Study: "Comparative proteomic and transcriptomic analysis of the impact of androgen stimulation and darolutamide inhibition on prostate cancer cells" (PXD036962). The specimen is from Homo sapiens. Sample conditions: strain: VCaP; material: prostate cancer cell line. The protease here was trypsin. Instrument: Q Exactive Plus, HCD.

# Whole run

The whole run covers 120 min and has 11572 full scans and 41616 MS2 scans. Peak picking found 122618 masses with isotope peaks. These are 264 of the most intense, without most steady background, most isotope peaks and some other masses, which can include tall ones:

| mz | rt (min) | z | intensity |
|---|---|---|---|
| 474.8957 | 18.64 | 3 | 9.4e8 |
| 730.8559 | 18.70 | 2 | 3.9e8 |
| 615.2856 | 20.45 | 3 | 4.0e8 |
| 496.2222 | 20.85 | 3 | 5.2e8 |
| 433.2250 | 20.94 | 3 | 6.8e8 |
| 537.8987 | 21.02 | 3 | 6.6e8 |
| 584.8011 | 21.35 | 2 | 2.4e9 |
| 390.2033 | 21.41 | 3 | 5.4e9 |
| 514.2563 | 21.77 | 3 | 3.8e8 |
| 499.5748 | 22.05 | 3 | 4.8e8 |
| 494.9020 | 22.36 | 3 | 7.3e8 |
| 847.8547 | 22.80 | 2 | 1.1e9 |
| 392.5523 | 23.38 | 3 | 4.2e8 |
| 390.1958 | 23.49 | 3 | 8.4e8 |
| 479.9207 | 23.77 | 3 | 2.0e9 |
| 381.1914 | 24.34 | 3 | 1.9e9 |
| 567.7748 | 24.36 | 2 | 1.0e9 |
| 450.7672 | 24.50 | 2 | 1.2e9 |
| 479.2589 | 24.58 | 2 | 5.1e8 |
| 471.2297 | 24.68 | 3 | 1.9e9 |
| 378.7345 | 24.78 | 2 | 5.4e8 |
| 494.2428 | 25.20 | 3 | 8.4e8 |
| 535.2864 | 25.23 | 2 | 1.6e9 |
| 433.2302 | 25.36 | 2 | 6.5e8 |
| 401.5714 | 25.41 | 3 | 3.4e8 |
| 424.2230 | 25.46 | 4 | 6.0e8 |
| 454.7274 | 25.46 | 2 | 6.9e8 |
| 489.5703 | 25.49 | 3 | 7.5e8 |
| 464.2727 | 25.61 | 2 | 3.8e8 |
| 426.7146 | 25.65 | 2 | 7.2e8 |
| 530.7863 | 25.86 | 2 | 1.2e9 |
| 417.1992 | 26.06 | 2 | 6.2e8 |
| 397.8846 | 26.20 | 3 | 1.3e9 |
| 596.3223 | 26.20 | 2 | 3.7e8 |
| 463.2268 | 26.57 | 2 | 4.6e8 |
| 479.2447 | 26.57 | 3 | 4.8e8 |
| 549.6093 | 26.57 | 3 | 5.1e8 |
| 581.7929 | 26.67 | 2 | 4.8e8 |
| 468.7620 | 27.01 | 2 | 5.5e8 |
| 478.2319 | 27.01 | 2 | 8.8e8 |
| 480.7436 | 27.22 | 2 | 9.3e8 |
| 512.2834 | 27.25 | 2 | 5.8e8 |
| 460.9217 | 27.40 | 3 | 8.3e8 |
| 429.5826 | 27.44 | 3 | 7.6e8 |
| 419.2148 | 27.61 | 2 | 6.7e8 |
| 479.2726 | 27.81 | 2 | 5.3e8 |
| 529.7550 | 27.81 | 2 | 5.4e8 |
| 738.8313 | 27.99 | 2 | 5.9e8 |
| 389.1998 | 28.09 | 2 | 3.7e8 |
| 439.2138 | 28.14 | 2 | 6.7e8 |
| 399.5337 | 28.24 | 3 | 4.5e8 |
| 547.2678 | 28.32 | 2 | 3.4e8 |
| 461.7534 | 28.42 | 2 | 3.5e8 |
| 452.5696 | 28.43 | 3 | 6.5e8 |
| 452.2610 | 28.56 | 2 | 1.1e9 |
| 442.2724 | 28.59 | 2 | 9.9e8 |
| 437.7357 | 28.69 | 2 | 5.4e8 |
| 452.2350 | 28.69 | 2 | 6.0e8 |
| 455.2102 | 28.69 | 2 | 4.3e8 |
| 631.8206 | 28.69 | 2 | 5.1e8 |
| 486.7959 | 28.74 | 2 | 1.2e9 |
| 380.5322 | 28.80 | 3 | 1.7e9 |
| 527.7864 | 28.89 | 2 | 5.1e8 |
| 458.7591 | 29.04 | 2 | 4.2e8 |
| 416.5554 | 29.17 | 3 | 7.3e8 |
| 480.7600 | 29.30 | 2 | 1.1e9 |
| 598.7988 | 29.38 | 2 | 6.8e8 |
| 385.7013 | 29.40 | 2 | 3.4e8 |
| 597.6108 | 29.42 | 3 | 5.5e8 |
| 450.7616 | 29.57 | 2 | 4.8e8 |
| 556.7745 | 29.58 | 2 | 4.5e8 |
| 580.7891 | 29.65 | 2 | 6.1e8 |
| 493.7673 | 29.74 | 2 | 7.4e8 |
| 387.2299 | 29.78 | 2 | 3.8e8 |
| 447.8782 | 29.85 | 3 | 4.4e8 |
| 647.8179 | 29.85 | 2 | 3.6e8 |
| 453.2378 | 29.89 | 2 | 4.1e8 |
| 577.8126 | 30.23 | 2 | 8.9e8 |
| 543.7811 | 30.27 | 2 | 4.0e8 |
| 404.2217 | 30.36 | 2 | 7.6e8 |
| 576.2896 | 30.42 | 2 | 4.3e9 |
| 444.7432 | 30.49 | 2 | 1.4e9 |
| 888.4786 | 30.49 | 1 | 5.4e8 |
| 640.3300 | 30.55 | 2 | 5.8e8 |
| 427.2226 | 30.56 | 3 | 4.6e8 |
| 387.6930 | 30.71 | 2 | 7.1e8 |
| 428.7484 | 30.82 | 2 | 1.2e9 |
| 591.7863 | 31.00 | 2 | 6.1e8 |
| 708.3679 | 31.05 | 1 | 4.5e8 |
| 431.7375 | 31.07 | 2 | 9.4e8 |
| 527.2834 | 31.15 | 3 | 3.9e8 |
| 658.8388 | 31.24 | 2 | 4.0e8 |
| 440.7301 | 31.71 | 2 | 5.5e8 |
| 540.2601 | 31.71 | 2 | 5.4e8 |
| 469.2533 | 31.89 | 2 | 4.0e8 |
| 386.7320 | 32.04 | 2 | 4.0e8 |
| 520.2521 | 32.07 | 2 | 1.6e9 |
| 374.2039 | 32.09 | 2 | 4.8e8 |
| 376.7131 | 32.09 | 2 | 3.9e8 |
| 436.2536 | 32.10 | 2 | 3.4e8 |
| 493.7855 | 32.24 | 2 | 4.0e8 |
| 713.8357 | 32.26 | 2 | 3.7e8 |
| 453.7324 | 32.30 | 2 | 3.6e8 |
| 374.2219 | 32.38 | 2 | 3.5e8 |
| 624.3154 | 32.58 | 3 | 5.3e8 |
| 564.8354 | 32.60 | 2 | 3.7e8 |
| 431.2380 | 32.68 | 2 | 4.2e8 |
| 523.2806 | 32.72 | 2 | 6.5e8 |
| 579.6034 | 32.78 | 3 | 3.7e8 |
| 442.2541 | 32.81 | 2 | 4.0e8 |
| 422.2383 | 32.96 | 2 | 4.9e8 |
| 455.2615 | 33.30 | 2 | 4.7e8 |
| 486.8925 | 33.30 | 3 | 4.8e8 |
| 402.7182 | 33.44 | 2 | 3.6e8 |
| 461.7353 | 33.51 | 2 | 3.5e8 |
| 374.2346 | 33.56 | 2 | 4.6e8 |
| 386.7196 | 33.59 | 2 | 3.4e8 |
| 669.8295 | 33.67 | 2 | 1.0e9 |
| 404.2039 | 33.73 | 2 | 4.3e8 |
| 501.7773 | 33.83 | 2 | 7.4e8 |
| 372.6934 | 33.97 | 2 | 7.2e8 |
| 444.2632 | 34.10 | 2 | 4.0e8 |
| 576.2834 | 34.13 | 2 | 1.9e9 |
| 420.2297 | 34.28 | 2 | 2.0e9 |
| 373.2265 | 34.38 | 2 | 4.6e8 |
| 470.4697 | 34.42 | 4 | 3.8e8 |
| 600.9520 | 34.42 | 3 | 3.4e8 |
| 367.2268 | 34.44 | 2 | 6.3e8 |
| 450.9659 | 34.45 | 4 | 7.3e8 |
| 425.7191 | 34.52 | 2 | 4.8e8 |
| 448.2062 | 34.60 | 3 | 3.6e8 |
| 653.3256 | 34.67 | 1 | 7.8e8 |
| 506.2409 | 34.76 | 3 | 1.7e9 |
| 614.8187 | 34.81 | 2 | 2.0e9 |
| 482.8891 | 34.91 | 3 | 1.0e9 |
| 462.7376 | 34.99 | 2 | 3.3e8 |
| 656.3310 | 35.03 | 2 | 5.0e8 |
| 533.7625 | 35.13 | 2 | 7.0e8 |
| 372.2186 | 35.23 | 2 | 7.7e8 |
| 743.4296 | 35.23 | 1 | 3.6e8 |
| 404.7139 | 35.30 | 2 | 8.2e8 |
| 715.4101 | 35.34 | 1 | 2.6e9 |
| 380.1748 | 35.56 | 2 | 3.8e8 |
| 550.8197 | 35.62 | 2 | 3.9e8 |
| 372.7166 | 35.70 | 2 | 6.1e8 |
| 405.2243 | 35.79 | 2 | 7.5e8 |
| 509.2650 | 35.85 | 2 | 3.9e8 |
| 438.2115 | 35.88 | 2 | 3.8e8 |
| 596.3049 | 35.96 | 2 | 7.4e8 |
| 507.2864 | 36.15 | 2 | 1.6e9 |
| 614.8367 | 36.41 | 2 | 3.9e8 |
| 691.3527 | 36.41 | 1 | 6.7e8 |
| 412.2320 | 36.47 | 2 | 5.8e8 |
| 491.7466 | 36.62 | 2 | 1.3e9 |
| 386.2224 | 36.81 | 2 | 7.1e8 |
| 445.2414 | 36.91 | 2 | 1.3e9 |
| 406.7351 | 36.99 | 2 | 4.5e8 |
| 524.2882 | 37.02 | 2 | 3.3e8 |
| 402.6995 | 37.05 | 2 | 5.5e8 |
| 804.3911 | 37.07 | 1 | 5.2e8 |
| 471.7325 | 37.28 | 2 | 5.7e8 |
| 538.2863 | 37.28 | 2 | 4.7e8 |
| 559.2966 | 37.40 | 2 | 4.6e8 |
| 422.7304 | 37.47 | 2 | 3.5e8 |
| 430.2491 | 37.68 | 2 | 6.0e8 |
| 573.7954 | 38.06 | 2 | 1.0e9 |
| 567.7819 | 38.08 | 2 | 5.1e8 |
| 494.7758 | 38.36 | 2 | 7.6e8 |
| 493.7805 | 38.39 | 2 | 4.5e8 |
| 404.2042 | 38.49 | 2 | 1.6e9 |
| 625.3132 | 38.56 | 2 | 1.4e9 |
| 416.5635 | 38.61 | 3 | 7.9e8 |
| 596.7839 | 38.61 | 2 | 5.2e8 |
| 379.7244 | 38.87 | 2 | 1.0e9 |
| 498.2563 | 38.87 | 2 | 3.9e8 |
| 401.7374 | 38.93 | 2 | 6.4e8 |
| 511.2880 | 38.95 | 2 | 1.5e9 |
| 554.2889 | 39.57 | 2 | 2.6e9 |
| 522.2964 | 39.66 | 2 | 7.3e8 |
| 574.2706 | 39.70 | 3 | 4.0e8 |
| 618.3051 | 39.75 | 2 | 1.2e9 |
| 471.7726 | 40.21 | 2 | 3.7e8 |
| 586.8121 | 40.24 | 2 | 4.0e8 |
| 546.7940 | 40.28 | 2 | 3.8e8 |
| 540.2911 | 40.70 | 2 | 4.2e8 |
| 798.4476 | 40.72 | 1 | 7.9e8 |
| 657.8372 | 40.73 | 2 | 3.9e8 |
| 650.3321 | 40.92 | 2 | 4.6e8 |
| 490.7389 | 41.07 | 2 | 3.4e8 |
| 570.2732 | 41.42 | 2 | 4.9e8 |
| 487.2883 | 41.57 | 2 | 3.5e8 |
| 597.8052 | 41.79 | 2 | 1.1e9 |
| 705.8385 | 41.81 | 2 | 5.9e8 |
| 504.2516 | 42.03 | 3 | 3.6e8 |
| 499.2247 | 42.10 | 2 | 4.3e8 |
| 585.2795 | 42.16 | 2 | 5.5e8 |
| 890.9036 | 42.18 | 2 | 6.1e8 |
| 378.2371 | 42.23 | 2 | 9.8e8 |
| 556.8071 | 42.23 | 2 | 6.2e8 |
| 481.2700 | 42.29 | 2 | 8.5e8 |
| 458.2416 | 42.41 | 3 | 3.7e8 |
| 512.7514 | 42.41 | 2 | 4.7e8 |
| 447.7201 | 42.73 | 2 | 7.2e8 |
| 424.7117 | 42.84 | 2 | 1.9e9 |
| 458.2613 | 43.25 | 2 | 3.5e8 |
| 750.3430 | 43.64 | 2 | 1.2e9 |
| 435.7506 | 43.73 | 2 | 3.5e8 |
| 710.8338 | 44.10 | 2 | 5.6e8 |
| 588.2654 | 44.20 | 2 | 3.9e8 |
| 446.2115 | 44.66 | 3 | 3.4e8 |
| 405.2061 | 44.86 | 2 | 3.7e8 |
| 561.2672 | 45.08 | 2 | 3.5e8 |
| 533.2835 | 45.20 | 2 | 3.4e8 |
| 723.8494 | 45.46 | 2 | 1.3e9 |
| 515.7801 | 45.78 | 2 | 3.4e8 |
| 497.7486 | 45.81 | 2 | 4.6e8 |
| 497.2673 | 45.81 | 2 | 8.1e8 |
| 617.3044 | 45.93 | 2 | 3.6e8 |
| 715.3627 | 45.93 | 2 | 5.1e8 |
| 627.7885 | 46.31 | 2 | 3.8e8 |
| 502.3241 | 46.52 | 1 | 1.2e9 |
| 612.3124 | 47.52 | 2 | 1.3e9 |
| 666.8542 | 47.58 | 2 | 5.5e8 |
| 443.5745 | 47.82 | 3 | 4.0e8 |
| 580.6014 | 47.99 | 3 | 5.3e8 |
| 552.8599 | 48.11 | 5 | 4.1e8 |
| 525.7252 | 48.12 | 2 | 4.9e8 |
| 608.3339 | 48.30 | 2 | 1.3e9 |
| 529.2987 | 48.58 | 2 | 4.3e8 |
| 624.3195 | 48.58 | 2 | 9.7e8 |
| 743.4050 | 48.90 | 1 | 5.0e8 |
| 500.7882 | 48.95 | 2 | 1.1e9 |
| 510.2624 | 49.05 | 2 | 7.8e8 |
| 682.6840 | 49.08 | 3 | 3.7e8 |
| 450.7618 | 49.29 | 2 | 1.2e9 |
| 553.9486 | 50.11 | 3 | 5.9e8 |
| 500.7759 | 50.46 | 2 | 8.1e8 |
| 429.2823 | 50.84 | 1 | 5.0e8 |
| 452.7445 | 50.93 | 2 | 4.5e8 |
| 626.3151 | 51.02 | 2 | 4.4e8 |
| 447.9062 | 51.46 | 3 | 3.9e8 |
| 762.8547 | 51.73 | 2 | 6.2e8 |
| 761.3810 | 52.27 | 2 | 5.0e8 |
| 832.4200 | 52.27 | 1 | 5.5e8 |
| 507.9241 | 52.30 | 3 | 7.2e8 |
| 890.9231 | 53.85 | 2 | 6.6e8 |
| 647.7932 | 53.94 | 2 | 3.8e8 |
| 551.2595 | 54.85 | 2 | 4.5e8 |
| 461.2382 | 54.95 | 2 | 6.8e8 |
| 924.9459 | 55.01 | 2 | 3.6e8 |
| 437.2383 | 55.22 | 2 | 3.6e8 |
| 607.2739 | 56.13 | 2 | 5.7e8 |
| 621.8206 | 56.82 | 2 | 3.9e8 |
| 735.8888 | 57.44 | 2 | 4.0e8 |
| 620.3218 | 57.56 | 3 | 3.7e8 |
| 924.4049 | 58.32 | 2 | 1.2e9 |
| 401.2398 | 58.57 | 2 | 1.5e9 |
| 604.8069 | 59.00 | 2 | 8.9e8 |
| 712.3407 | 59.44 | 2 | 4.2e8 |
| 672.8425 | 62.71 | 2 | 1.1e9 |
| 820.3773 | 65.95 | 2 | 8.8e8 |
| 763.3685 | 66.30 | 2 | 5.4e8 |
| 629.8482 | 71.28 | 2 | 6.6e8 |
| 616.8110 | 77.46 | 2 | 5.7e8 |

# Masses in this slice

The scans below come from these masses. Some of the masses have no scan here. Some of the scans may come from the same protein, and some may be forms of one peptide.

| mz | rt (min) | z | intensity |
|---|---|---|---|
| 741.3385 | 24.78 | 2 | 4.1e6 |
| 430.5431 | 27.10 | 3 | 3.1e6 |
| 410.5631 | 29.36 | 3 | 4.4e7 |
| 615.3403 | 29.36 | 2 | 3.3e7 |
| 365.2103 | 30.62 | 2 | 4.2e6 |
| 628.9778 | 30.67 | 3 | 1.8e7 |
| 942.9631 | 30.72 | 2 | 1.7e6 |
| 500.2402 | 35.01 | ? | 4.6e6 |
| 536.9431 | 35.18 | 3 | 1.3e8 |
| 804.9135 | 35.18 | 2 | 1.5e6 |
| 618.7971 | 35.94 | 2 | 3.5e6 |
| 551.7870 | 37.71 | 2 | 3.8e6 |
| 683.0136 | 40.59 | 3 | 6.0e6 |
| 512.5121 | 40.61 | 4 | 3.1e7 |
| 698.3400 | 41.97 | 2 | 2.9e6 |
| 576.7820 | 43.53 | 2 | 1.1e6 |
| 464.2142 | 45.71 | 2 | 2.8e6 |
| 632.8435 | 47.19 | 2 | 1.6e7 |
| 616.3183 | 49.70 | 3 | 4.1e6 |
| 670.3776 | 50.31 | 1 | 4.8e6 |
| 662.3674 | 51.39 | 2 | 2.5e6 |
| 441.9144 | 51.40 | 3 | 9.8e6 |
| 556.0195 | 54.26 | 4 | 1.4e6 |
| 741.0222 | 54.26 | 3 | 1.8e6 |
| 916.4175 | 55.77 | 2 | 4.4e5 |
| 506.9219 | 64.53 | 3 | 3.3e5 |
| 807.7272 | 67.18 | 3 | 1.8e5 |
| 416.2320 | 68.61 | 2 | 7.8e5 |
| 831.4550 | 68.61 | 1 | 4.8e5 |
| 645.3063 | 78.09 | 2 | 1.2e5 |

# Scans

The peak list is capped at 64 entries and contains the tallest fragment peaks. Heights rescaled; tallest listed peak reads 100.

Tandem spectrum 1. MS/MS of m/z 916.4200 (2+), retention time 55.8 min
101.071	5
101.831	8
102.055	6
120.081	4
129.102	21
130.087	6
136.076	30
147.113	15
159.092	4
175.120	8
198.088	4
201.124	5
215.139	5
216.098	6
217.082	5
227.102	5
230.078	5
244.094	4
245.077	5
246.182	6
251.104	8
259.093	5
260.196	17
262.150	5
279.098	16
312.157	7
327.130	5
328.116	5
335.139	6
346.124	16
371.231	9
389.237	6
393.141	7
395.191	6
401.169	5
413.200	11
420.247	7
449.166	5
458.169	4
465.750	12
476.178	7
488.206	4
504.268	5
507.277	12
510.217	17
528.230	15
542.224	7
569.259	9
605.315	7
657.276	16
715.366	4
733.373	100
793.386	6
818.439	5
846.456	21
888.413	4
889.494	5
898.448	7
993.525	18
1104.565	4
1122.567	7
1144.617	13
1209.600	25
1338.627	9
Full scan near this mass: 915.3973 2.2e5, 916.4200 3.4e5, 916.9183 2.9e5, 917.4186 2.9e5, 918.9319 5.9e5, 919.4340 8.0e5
Matched peaks:
y7	733.37
imm Y	136.08
y11	1209.60
y8	846.46
y1-H2O	129.10
y9	993.53
ESE internal	346.12
b2	279.10
y1	147.11
y5	507.28
a2	251.10
y4	420.25
y10	1122.57
b4-H2O	476.18
b3	393.14
NT internal	216.10
y2	246.18
imm E	102.06
y1-NH3	130.09
DN internal	230.08
PE internal	227.10
ESE-H2O internal	328.12
PESS internal	401.17
ES internal	217.08
NT-H2O internal	198.09
y7-H2O	715.37
imm F	120.08
y10-H2O	1104.57
Matches:
#1 YDNTESEFLPESSSVK: very high, 99%

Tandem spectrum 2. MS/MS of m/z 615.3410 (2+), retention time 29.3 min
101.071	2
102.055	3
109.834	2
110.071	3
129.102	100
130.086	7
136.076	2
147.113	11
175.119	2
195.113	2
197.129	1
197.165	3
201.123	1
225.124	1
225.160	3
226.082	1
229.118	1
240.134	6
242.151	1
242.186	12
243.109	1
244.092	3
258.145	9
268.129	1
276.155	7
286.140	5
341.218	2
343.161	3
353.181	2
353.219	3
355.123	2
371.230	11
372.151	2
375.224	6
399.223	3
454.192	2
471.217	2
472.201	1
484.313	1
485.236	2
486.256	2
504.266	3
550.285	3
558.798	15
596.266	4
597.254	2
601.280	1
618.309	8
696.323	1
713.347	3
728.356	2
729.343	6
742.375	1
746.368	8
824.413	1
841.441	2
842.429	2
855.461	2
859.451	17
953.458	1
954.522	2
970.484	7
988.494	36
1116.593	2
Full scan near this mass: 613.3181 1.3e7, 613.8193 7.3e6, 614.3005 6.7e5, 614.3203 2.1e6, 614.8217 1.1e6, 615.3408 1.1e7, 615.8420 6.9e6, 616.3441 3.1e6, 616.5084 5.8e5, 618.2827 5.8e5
Matched peaks:
y1-H2O	129.10
y8	988.49
y7	859.45
y9++	558.80
b2	242.19
y1	147.11
b3	371.23
y2-H2O	258.15
y5	618.31
y6	746.37
y8-H2O	970.48
y2	276.16
y1-NH3	130.09
y3	375.22
y6-NH3	729.34
NE internal	244.09
y4	504.27
b2-NH3	225.16
b3-H2O	353.22
NEV internal	343.16
imm E	102.06
y9-NH3++	550.29
ELQN internal	485.24
y9	1116.59
b7	855.46
y6-H2O	728.36
QNE internal	372.15
b8	954.52
y7-NH3	842.43
imm Q	101.07
y7-H2O	841.44
y4-H2O	486.26
QNEV internal	471.22
NEVE internal	472.20
LQ internal	242.15
b4	484.31
EV internal	229.12
EV-CO internal	201.12
QN internal	243.11
y5-NH3	601.28
NE-H2O internal	226.08
Matches:
#1 LKELQNEVEK: very high, 99%

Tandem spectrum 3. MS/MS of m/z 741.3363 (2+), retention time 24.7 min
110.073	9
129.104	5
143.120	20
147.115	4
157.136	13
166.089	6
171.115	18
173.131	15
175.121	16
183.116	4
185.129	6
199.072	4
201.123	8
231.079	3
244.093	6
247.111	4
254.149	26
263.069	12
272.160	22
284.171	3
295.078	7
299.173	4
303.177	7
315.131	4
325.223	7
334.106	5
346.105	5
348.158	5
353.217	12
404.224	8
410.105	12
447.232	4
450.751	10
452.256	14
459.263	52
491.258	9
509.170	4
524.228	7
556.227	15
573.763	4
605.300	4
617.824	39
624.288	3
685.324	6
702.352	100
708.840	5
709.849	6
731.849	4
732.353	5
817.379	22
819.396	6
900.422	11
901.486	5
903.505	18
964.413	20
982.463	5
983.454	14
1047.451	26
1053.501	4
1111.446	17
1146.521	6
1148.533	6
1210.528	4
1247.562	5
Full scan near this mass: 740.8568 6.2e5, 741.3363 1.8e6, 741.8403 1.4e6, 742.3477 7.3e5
Matched peaks:
y6	702.35
y9-CH4SO	1047.45
b3-H2O	254.15
b3	272.16
y7	817.38
a2	143.12
y8	964.41
b2	171.12
y9	1111.45
y1	175.12
y9++	556.23
b4-H2O	353.22
M(ox)M(ox)D internal	410.11
M(ox)D internal	263.07
y8-CH4SO	900.42
y4	491.26
y3	404.22
VT internal	201.12
y2	303.18
M(ox)M(ox) internal	295.08
y9-CH4SO++	524.23
y10-CH4SO	1146.52
y6-NH3	685.32
y11-CH4SO	1247.56
TVM(ox) internal	348.16
y5	605.30
VM(ox) internal	247.11
y10	1210.53
VM(ox)M(ox)D internal	509.17
Matches:
#1 AVTVM(ox)M(ox)DPNSTQR: high, 90%

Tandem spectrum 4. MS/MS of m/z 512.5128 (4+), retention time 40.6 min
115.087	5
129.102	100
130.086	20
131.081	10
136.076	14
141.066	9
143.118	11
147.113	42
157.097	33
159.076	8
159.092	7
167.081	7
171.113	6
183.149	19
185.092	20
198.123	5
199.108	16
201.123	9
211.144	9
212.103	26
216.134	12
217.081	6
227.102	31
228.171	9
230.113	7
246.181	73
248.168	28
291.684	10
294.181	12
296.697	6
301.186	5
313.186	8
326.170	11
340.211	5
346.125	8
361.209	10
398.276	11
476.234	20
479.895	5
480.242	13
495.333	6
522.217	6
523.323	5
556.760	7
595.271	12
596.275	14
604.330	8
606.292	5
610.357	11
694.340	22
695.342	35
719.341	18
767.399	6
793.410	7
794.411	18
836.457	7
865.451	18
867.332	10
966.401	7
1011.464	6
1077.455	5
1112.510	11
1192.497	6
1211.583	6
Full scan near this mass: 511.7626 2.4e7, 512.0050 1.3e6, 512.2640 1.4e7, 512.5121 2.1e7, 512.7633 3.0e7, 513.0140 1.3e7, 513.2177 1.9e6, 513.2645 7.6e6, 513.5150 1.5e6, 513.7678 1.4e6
Matched peaks:
y1-H2O	129.10
y2	246.18
y1	147.11
a2	157.10
y4	476.23
b2	185.09
y1-NH3	130.09
y12++	719.34
imm Y	136.08
b5-NH3	480.24
PEV internal	326.17
y9	1112.51
b6	610.36
y3	361.21
y2-H2O	228.17
PSK internal	313.19
y5	604.33
TDE internal	346.13
y9++	556.76
b2-H2O	167.08
b8	836.46
YKN(deam)D internal	522.22
y8	1011.46
y6	767.40
y10	1211.58
y12+++	479.90
y10++	606.29
PSKPL internal	523.32
Matches:
#1 SPSKPLPEVTDEYKN(deam)DVK: very high, 99%

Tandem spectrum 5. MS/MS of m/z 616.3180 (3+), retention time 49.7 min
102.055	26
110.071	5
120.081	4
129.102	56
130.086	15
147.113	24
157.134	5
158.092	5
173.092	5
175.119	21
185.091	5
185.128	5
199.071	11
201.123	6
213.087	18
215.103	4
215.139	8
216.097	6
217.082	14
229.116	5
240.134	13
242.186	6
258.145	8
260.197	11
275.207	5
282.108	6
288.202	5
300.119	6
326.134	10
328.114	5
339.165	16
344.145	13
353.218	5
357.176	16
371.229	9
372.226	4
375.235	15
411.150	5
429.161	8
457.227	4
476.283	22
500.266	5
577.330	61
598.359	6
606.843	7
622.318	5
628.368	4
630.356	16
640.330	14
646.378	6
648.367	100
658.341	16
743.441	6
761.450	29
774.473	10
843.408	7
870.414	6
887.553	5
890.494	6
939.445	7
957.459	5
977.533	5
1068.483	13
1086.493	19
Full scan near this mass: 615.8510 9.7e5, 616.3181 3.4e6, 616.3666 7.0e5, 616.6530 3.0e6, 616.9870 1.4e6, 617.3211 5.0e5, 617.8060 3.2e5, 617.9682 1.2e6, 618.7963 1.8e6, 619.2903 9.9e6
Matched peaks:
y6	648.37
y5	577.33
y7	761.45
a1	102.06
y4	476.28
y1	175.12
b10	1086.49
DP internal	213.09
b6	658.34
y6-H2O	630.36
y3	375.24
b6-H2O	640.33
SE internal	217.08
b10-H2O	1068.48
b2-H2O	240.13
SE-H2O internal	199.07
b3	371.23
LT internal	215.14
PDSE internal	429.16
b2	258.15
b9-H2O	939.45
SL internal	201.12
PDS internal	300.12
KL internal	242.19
y8	890.49
y7-H2O	743.44
b8	870.41
PDS-H2O internal	282.11
y2	288.20
b9	957.46
b3-H2O	353.22
y1-NH3	158.09
y9	977.53
DP-CO internal	185.09
IA-CO internal	157.13
IA internal	185.13
DPD internal	328.11
TA internal	173.09
y7-H2O++	372.23
Matches:
#1 EKLTADPDSEIATTSLR: very high, 99%

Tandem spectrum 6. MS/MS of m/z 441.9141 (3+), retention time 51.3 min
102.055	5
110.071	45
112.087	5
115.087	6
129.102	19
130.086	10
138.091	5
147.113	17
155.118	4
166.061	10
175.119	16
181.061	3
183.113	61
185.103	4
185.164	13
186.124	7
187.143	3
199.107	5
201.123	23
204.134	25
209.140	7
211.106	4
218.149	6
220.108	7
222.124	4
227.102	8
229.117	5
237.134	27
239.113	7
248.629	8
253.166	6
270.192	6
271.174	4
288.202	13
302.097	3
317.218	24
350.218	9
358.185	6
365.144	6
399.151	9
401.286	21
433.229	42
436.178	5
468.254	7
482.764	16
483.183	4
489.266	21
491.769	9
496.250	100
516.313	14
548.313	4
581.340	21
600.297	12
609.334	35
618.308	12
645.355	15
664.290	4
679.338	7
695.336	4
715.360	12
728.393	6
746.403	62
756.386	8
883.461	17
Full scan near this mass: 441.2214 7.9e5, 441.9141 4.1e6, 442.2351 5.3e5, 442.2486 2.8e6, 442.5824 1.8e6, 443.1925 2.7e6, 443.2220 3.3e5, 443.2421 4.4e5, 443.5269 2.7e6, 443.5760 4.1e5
Matched peaks:
y6	746.40
imm H	110.07
y7-H2O++	433.23
a2	201.12
y3	401.29
y7	883.46
y8-H2O++	482.76
y1	175.12
y5	645.36
y4	516.31
y2	288.20
y8++	491.77
IVH internal	350.22
y2-H2O	270.19
y6-H2O	728.39
a1	102.06
imm R-NH3	112.09
b2	229.12
b2-H2O	211.11
y9++	548.31
y2-NH3	271.17
HTED internal	483.18
Matches:
#1 EVIVHTEDIIR: very high, 99%

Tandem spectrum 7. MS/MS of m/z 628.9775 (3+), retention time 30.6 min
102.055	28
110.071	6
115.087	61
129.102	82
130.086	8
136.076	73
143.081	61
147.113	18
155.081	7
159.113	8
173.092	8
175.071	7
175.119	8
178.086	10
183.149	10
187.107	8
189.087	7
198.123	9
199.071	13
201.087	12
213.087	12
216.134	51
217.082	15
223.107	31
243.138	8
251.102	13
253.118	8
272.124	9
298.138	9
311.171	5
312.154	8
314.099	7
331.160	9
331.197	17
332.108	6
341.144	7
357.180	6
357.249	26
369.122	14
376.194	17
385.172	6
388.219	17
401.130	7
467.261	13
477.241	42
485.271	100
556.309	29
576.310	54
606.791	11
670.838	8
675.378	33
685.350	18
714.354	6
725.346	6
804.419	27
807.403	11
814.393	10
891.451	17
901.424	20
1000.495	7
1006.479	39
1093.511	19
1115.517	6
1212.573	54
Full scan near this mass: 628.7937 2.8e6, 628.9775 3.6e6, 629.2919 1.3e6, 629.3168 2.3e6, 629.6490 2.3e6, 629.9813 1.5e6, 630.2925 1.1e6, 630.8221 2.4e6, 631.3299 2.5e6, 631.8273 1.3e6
Matched peaks:
y5	485.27
y1-H2O	129.10
a2	115.09
b2	143.08
y12	1212.57
y2-H2O	216.13
y6	556.31
imm E	102.06
y9	901.42
y7	685.35
y1	147.11
y3	331.20
y4	388.22
ES internal	217.08
y5-H2O	467.26
ES-H2O internal	199.07
AE internal	201.09
PD internal	213.09
y12++	606.79
y16++	807.40
y8	814.39
b3	272.12
EAP internal	298.14
AE-CO internal	173.09
SV-CO internal	159.11
y1-NH3	130.09
y5++	243.14
y13++	670.84
PDV internal	312.15
SV internal	187.11
b4-H2O	341.14
y10	1000.50
ES-CO internal	189.09
PG internal	155.08
y14++	714.35
y11	1115.52
Matches:
#1 AAESVSKPDVSEEAPGPSK: very high, 99%

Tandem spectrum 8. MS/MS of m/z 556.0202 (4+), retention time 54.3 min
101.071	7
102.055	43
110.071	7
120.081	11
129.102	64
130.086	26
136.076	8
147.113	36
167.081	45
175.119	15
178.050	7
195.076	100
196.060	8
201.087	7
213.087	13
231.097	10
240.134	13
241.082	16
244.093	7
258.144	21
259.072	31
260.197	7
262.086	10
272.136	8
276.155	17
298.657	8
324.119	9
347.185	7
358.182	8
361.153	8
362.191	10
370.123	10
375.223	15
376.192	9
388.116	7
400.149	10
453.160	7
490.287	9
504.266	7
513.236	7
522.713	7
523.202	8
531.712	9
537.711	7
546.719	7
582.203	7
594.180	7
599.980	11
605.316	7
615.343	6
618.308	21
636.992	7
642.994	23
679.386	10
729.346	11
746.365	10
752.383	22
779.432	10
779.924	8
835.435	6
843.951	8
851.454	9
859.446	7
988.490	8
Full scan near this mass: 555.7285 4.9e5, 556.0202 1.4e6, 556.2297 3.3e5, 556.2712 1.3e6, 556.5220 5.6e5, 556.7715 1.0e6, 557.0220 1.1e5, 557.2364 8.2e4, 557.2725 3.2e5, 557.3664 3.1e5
Relative to scan 2, this peptide measures about 991.38 Da heavier. Shared peaks include scan 2's y1, y2, y3, y4, y5, y6, y7 and y8.
Matched peaks:
y1-H2O	129.10
a1	102.06
y1	147.11
b2-H2O	259.07
y1-NH3	130.09
y2-H2O	258.14
y5	618.31
y2	276.16
y3	375.22
b2-CH4SO	213.09
y6-NH3	729.35
y6	746.37
y13++	779.43
y11++	679.39
y8	988.49
y14++	843.95
y4	504.27
y7	859.45
imm Q	101.07
b3-H2O	388.12
y10++	615.34
y14-NH3++	835.44
Matches:
#1 EM(ox)EEEAEKLKELQNEVEK: very high, 99%

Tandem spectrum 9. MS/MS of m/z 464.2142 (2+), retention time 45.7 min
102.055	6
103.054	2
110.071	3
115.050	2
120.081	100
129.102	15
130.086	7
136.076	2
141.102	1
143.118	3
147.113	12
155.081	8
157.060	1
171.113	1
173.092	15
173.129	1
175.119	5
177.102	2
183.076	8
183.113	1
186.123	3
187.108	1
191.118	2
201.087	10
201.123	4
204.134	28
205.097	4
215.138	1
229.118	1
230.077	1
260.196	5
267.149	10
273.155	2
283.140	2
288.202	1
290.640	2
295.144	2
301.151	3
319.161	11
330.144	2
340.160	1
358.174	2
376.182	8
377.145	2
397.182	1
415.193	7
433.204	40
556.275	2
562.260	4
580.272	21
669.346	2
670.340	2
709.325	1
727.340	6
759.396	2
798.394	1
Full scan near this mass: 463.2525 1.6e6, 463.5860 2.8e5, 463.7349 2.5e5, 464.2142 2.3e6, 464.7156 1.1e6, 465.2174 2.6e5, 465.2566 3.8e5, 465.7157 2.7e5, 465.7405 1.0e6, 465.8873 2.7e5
Matched peaks:
imm F	120.08
y5	433.20
y2	204.13
y6	580.27
y1-H2O	129.10
a2	173.09
y1	147.11
y3	319.16
b2	201.09
FF-CO internal	267.15
y4	376.18
b2-H2O	183.08
y1-NH3	130.09
y7	727.34
a1	102.06
FG internal	205.10
y2-H2O	186.12
y3-H2O	301.15
b3-H2O	330.14
FF internal	295.14
FGGN(deam) internal	377.15
y4-H2O	358.17
FG-CO internal	177.10
y6++	290.64
GG internal	115.05
y2-NH3	187.11
GGN(deam) internal	230.08
Matches:
#1 EAFFGGN(deam)GK: very high, 99%

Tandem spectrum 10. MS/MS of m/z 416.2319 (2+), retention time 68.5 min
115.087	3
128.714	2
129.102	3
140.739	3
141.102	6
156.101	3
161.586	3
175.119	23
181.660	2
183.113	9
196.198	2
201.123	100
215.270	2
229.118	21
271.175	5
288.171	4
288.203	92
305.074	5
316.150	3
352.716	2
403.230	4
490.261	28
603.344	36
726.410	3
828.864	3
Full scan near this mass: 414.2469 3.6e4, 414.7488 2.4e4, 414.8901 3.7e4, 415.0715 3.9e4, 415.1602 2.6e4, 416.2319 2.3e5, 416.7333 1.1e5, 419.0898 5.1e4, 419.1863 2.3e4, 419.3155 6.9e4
Matched peaks:
a2	201.12
y2	288.20
y5	603.34
y4	490.26
y1	175.12
b2	229.12
y2-NH3	271.18
y3	403.23
LSD internal	316.15
Matches:
#1 DLLSDLR: very high, 98%

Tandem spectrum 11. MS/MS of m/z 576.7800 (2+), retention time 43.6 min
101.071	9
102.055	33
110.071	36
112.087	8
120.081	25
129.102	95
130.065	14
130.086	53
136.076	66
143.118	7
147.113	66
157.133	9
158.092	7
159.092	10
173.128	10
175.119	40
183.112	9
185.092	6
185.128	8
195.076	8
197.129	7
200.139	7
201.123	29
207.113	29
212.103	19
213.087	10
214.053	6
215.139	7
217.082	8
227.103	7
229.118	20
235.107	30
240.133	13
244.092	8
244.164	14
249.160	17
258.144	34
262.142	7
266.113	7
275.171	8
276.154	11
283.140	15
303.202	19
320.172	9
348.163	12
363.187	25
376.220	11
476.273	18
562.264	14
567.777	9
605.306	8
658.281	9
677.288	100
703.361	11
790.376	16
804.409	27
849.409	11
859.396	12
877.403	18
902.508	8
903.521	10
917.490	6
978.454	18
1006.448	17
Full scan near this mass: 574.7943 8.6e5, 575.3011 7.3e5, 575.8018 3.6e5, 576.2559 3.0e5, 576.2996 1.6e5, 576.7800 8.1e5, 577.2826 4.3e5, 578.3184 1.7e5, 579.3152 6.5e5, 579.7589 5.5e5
Matched peaks: nothing assigned
Matches: none found

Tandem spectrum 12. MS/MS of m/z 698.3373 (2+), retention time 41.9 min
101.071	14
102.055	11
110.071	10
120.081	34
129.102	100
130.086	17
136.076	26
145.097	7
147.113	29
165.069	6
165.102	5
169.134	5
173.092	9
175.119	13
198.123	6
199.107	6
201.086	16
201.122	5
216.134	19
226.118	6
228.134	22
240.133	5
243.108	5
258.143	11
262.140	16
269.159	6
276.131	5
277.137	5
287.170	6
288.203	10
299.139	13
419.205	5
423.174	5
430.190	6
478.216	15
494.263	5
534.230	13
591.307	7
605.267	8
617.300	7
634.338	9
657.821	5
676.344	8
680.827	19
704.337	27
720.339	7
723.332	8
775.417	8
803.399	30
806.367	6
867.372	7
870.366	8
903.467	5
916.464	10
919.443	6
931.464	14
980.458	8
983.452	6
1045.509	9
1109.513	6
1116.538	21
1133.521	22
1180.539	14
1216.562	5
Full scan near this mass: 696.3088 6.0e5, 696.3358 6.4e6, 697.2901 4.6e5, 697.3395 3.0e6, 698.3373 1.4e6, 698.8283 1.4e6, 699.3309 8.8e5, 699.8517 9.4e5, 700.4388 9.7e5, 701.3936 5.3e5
Matched peaks:
y1-H2O	129.10
y1	147.11
b10-H2O	1116.54
b2	216.13
y1-NH3	130.09
y2	262.14
y4	478.22
y10	1180.54
imm E	102.06
y8-CH4SO	916.46
y9-CH4SO	1045.51
y8	980.46
y7	867.37
y6	720.34
b3	287.17
y9	1109.51
b3-H2O	269.16
b2-NH3	199.11
b2-H2O	198.12
Matches:
#1 SKAELM(ox)EISEDK: very high, 99%
Probably mixed in: TANQLM(ox)NDFAEK [z=2] - b2 173.09, y4 494.26, y6 723.33, y7 870.37, y8 983.45

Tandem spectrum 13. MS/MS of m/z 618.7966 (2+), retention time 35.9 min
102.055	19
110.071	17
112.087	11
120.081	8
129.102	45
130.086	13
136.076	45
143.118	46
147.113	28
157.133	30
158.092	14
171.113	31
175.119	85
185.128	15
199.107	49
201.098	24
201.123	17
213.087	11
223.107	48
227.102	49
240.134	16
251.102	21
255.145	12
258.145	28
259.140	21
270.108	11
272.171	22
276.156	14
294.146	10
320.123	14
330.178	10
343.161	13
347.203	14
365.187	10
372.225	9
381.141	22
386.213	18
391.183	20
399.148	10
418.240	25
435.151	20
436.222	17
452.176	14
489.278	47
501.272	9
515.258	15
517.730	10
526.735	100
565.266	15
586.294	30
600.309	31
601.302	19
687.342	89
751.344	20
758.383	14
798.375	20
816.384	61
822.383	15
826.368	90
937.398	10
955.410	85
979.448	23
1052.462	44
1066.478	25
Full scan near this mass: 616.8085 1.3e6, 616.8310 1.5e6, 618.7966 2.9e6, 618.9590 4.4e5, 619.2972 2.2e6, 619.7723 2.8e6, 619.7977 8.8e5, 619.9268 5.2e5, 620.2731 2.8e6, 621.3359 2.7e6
Matched peaks:
y6	687.34
y1	175.12
y7	816.38
a2	143.12
imm Y	136.08
b2	171.11
y5	586.29
b3	258.15
y9	1066.48
y8	979.45
y2	272.17
y7-H2O	798.38
imm E	102.06
y3	386.21
b3-H2O	240.13
y4	515.26
y1-NH3	158.09
y2-NH3	255.15
imm R-NH3	112.09
Matches:
#1 GLSYETAENPR: very high, 99%

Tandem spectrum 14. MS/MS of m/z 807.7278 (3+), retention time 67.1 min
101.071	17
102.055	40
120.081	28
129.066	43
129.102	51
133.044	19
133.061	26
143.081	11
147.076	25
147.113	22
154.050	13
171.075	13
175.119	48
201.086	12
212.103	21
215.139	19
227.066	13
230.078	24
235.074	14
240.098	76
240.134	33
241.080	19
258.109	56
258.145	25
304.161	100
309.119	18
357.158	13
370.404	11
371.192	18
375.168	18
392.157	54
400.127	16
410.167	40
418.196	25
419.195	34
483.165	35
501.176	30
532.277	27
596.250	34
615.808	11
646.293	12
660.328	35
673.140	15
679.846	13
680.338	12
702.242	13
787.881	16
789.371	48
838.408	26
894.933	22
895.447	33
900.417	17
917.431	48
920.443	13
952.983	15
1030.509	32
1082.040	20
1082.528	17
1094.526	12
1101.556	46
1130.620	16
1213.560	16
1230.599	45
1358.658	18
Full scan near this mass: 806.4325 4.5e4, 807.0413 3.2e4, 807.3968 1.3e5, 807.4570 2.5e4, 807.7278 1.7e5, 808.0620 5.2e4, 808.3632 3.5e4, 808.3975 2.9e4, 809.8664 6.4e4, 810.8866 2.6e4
Matched peaks: nothing assigned
Matches: unassigned

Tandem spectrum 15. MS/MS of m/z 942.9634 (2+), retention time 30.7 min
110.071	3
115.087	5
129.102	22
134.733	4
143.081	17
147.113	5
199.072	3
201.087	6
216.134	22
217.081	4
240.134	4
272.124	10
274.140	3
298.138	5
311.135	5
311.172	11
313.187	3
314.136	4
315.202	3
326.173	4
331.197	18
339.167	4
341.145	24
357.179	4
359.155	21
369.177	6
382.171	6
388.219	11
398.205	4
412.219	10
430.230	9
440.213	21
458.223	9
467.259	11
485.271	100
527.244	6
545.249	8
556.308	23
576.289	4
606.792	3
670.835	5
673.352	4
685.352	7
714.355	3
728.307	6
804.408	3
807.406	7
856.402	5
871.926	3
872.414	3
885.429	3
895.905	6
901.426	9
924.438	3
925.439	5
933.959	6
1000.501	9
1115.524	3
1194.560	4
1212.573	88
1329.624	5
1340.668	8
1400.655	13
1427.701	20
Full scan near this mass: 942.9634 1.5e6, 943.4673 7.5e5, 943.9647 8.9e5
Same neutral mass as scan 7, in a different charge state and at about the same time. The peaks in common include scan 7's y9, y10, y11, y12, y12++, y13++, y14++ and y16++.
Matched peaks:
y5	485.27
y12	1212.57
b4-H2O	341.15
y6	556.31
y1-H2O	129.10
y2-H2O	216.13
b5-H2O	440.21
b4	359.16
y14	1427.70
y3	331.20
b2	143.08
b14	1400.66
y5-H2O	467.26
y4	388.22
b3	272.12
b5	458.22
y9	901.43
y10	1000.50
a5	430.23
y13	1340.67
y7	685.35
y16++	807.41
b6-H2O	527.24
AE internal	201.09
prec-H2O++	933.96
y13++	670.84
y1	147.11
a2	115.09
b13	1329.62
EAP internal	298.14
ES internal	217.08
y12-H2O	1194.56
PGPS internal	339.17
b7	673.35
b9	885.43
y12++	606.79
y3-H2O	313.19
y11	1115.52
ES-H2O internal	199.07
y17++	871.93
VSK internal	315.20
SVS internal	274.14
y14++	714.36
Matches:
#1 AAESVSKPDVSEEAPGPSK: very high, 99%

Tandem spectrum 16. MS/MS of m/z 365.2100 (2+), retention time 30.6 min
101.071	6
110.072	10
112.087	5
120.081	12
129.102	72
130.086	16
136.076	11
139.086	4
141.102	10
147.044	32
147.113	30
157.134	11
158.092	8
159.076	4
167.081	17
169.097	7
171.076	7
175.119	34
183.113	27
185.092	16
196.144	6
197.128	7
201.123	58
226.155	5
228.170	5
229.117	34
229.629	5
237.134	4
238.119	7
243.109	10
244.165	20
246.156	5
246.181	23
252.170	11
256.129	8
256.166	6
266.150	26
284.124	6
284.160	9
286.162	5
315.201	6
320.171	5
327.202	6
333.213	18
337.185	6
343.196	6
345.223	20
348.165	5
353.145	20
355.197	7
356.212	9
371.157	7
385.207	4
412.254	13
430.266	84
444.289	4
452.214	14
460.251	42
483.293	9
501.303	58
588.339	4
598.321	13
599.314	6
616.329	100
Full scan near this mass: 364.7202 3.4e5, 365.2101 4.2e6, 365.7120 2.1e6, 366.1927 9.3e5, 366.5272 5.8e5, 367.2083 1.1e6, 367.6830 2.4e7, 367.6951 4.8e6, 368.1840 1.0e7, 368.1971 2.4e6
Matched peaks:
y6	616.33
y4	430.27
y1-H2O	129.10
a2	201.12
y5	501.30
b2	229.12
y1	147.11
PSV-H2O internal	266.15
y2	246.18
y3	333.21
PS-H2O internal	167.08
y1-NH3	130.09
PS internal	185.09
y4-H2O	412.25
y6-H2O	598.32
AP-CO internal	141.10
PSV internal	284.16
y5-H2O	483.29
APS internal	256.13
APS-H2O internal	238.12
DAPS internal	371.16
APSV internal	355.20
AP internal	169.10
DAP internal	284.12
y3-H2O	315.20
y2-H2O	228.17
Matches:
#1 IDAPSVK: very high, 99%

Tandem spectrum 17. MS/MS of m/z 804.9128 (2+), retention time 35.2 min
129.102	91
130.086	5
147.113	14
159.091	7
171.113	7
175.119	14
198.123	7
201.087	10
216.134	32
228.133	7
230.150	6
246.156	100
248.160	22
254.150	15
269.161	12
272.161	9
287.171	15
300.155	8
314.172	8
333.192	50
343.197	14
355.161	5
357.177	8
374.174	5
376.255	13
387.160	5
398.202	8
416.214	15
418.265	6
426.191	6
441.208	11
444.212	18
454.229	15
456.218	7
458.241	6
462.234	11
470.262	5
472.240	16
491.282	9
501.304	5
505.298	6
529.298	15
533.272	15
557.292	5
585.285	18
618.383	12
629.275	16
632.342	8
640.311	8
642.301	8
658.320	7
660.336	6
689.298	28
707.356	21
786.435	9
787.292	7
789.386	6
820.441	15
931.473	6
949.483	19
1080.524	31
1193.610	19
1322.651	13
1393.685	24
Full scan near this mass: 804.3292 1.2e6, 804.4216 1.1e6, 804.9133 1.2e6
Compared with scan 12, this peptide measures about 213.15 Da heavier. Recurring here: that scan's b2, b3 and y1. Moved by the same mass: that scan's y7 to 1080.52 (y9 here), y8 to 1193.61 (y10 here), y9 to 1322.65 (y11 here), y10 to 1393.69 (y12 here).
Matched peaks:
y1-H2O	129.10
b2	216.13
y9	1080.52
y12	1393.69
y2	248.16
y6	707.36
y8	949.48
y10	1193.61
y7	820.44
b4	416.21
b5	529.30
b3	287.17
y1	147.11
y3	376.26
y11	1322.65
b3-H2O	269.16
y4	491.28
AEL internal	314.17
b4-H2O	398.20
a6	632.34
b2-H2O	198.12
b6	660.34
y8-H2O	931.47
b7	789.39
y2-H2O	230.15
ELM internal	374.17
a5	501.30
y1-NH3	130.09
Matches:
#1 SKAELMEISEDKTK: very high, 99%

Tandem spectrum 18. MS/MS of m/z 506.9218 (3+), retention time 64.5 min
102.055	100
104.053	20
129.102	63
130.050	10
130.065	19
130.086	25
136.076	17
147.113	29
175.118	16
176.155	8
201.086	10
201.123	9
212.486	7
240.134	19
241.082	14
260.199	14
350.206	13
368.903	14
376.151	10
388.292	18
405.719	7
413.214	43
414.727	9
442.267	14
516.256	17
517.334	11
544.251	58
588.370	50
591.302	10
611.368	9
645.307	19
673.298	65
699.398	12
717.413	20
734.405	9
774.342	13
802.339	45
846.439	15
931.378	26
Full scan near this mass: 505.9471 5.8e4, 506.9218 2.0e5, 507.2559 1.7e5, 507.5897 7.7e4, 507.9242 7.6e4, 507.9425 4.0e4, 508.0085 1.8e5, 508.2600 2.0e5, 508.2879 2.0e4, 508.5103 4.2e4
Matched peaks:
imm E	102.06
b5	673.30
y1-H2O	129.10
b4	544.25
y5	588.37
b6	802.34
b3	413.21
y1	147.11
b7	931.38
y1-NH3	130.09
y6	717.41
imm M	104.05
y3	388.29
a4	516.26
y2	260.20
AEKL internal	442.27
y6-H2O++	350.21
a6	774.34
y6-H2O	699.40
y4	517.33
EA internal	201.09
y7-H2O++	414.73
Matches:
#1 (fo)-VREMEEEAEKLK: high, 90%

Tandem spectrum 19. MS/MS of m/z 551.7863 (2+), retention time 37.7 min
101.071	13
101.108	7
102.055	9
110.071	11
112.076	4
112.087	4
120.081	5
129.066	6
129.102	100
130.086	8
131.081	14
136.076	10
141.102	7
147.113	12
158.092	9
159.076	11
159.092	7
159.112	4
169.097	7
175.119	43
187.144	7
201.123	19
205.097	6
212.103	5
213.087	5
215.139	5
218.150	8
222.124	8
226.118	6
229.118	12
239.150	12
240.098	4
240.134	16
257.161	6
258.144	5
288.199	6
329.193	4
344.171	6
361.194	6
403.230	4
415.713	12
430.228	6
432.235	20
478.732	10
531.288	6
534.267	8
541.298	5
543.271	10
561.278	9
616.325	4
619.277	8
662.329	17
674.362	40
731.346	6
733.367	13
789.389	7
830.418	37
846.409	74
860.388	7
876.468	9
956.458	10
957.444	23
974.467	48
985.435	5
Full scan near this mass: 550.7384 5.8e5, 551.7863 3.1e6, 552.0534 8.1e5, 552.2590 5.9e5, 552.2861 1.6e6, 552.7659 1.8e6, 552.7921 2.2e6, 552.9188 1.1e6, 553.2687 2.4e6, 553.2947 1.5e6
Matched peaks:
y7	846.41
y8	974.47
y1	175.12
y5	674.36
y8-NH3	957.44
y3	432.24
DL-CO internal	201.12
b2-NH3	240.13
imm Q	101.07
b2-H2O	239.15
DL internal	229.12
prec-NH3++	543.27
y8-H2O	956.46
y8-H2O++	478.73
imm E	102.06
y4	561.28
y1-NH3	158.09
imm W	159.09
a1	101.11
y6	789.39
b2	257.16
y2-NH3	344.17
y2	361.19
imm R-NH3	112.09
Matches:
#1 KQGDLEAWR: very high, 99%
Probably mixed in: SANPAMQLDR [z=2] - b2 159.08, y3 403.23, y4 531.29, y5 662.33, y6 733.37, y7 830.42

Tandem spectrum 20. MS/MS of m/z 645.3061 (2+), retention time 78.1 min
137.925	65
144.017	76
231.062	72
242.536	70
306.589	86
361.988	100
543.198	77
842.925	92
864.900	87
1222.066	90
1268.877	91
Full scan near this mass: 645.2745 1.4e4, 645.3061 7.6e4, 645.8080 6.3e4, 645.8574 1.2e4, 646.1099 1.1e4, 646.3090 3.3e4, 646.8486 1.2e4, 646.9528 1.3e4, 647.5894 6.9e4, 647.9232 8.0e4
Matched peaks: nothing assigned
Matches: not identified

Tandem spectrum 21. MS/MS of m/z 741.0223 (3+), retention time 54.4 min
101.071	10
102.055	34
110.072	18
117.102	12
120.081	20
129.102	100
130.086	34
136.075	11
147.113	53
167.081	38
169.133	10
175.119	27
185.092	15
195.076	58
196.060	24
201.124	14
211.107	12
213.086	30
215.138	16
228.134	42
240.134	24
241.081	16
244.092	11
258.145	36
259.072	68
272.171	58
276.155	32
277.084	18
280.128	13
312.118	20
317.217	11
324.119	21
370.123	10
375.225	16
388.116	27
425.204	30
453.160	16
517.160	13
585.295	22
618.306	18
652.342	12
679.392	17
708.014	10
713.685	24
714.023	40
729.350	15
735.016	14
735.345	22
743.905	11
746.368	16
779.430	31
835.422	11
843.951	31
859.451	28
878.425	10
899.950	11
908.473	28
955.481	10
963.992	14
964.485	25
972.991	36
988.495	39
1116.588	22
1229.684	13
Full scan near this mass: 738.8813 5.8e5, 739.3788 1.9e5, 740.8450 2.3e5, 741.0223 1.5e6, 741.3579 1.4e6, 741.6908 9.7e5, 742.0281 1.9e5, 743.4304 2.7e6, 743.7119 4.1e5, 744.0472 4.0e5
Same neutral mass as scan 8, at another charge and at about the same time. Recurring here: that scan's y3, y5, y6, y7, y8, y11++, y13++ and y14++.
Matched peaks:
y1-H2O	129.10
b2-H2O	259.07
y1	147.11
y8	988.50
y2-H2O	258.15
y16++	972.99
y1-NH3	130.09
a1	102.06
y2	276.16
y14++	843.95
y13++	779.43
b2-CH4SO	213.09
y15++	908.47
y7	859.45
b3-H2O	388.12
y16-NH3++	964.49
prec-NH3+++	735.35
y9	1116.59
y5	618.31
b2	277.08
y11++	679.39
y3	375.23
y6	746.37
y6-NH3	729.35
y16-H2O++	963.99
prec-H2O+++	735.02
y10	1229.68
b4-H2O	517.16
y15-NH3++	899.95
y12++	743.91
NE internal	244.09
y14-NH3++	835.42
imm Q	101.07
Matches:
#1 EM(ox)EEEAEKLKELQNEVEK: very high, 99%

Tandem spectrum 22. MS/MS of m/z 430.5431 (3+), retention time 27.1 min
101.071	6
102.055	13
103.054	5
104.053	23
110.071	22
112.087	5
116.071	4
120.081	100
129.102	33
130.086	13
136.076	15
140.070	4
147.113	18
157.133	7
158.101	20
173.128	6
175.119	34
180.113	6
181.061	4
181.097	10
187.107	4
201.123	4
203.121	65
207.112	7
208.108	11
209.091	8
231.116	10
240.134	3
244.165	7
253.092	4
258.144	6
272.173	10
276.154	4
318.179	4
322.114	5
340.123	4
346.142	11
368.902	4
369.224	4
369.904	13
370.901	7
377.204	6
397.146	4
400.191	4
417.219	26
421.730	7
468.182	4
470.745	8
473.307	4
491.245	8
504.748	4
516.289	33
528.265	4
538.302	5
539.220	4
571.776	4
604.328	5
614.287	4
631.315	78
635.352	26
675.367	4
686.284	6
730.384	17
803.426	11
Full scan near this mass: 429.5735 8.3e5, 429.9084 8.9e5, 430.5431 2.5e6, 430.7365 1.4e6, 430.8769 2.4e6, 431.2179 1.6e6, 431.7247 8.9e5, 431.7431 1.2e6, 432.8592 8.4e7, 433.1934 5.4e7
Matched peaks:
imm F	120.08
y1-H2O	129.10
imm H	110.07
y1	147.11
y1-NH3	130.09
imm E	102.06
y8	803.43
y4	491.25
y9++	470.75
a2	207.11
b7	686.28
y3	377.20
y2-H2O	258.14
SDH-H2O internal	322.11
y5	604.33
SDH internal	340.12
SDHG internal	397.15
y11++	571.78
y2	276.15
y6	675.37
b8++	400.19
y10++	528.27
Matches:
#1 FSDHGAALNTEK: very high, 99%

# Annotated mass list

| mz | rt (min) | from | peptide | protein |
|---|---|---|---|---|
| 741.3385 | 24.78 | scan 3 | AVTVM(ox)M(ox)DPNSTQR | XPO5 |
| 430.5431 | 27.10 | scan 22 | FSDHGAALNTEK | ZNF462 |
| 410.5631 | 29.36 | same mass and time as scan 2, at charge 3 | LKELQNEVEK | PABPN1 (or a close relative) |
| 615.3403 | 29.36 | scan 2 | LKELQNEVEK | PABPN1 (or a close relative) |
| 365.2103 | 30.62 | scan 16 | IDAPSVK | XPNPEP1 |
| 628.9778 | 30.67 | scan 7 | AAESVSKPDVSEEAPGPSK | RTF2 |
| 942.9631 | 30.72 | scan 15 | AAESVSKPDVSEEAPGPSK | RTF2 |
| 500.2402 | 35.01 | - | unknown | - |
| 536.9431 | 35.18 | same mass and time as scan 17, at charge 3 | SKAELMEISEDKTK | SSB |
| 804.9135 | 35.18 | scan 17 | SKAELMEISEDKTK | SSB |
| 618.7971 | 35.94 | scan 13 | GLSYETAENPR | RTN1 |
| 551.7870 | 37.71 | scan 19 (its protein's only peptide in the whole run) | KQGDLEAWR | ERVK-5 (rests on one peptide) |
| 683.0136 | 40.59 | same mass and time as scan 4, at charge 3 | SPSKPLPEVTDEYKN(deam)DVK | SSB |
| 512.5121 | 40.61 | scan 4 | SPSKPLPEVTDEYKN(deam)DVK | SSB |
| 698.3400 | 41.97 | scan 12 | SKAELM(ox)EISEDK | SSB |
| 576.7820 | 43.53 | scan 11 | unknown | - |
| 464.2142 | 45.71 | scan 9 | EAFFGGN(deam)GK | ZC3H7A |
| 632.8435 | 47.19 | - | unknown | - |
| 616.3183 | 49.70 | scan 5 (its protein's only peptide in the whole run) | EKLTADPDSEIATTSLR | PIAS1 (or a close relative) (rests on one peptide) |
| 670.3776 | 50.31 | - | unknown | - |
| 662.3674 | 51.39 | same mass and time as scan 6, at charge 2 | EVIVHTEDIIR | EXOC6 |
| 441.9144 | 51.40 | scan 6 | EVIVHTEDIIR | EXOC6 |
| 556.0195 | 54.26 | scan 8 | EM(ox)EEEAEKLKELQNEVEK | PABPN1 (or a close relative) |
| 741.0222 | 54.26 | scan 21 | EM(ox)EEEAEKLKELQNEVEK | PABPN1 (or a close relative) |
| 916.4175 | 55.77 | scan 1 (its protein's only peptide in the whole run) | YDNTESEFLPESSSVK | ANKRD12 (rests on one peptide) |
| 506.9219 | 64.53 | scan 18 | (fo)-VREMEEEAEKLK | PABPN1 (or a close relative) |
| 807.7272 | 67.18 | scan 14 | unknown | - |
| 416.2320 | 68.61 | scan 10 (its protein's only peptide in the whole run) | DLLSDLR | AP5B1 (rests on one peptide) |
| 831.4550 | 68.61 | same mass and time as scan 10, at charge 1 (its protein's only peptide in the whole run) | DLLSDLR | AP5B1 (rests on one peptide) |
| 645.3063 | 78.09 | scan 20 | unknown | - |

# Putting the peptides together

- Scans 2, 8, 18 and 21: 3 peptides of Polyadenylate-binding protein 2 (PABPN1, Q86U42). These scans cover residues 126-145 of its 306 residues. Each could also come from a close relative.
- Scans 4, 12 and 17: 3 peptides of Lupus La protein (SSB, P05455). These scans cover residues 75-88 and 92-109 of its 408 residues.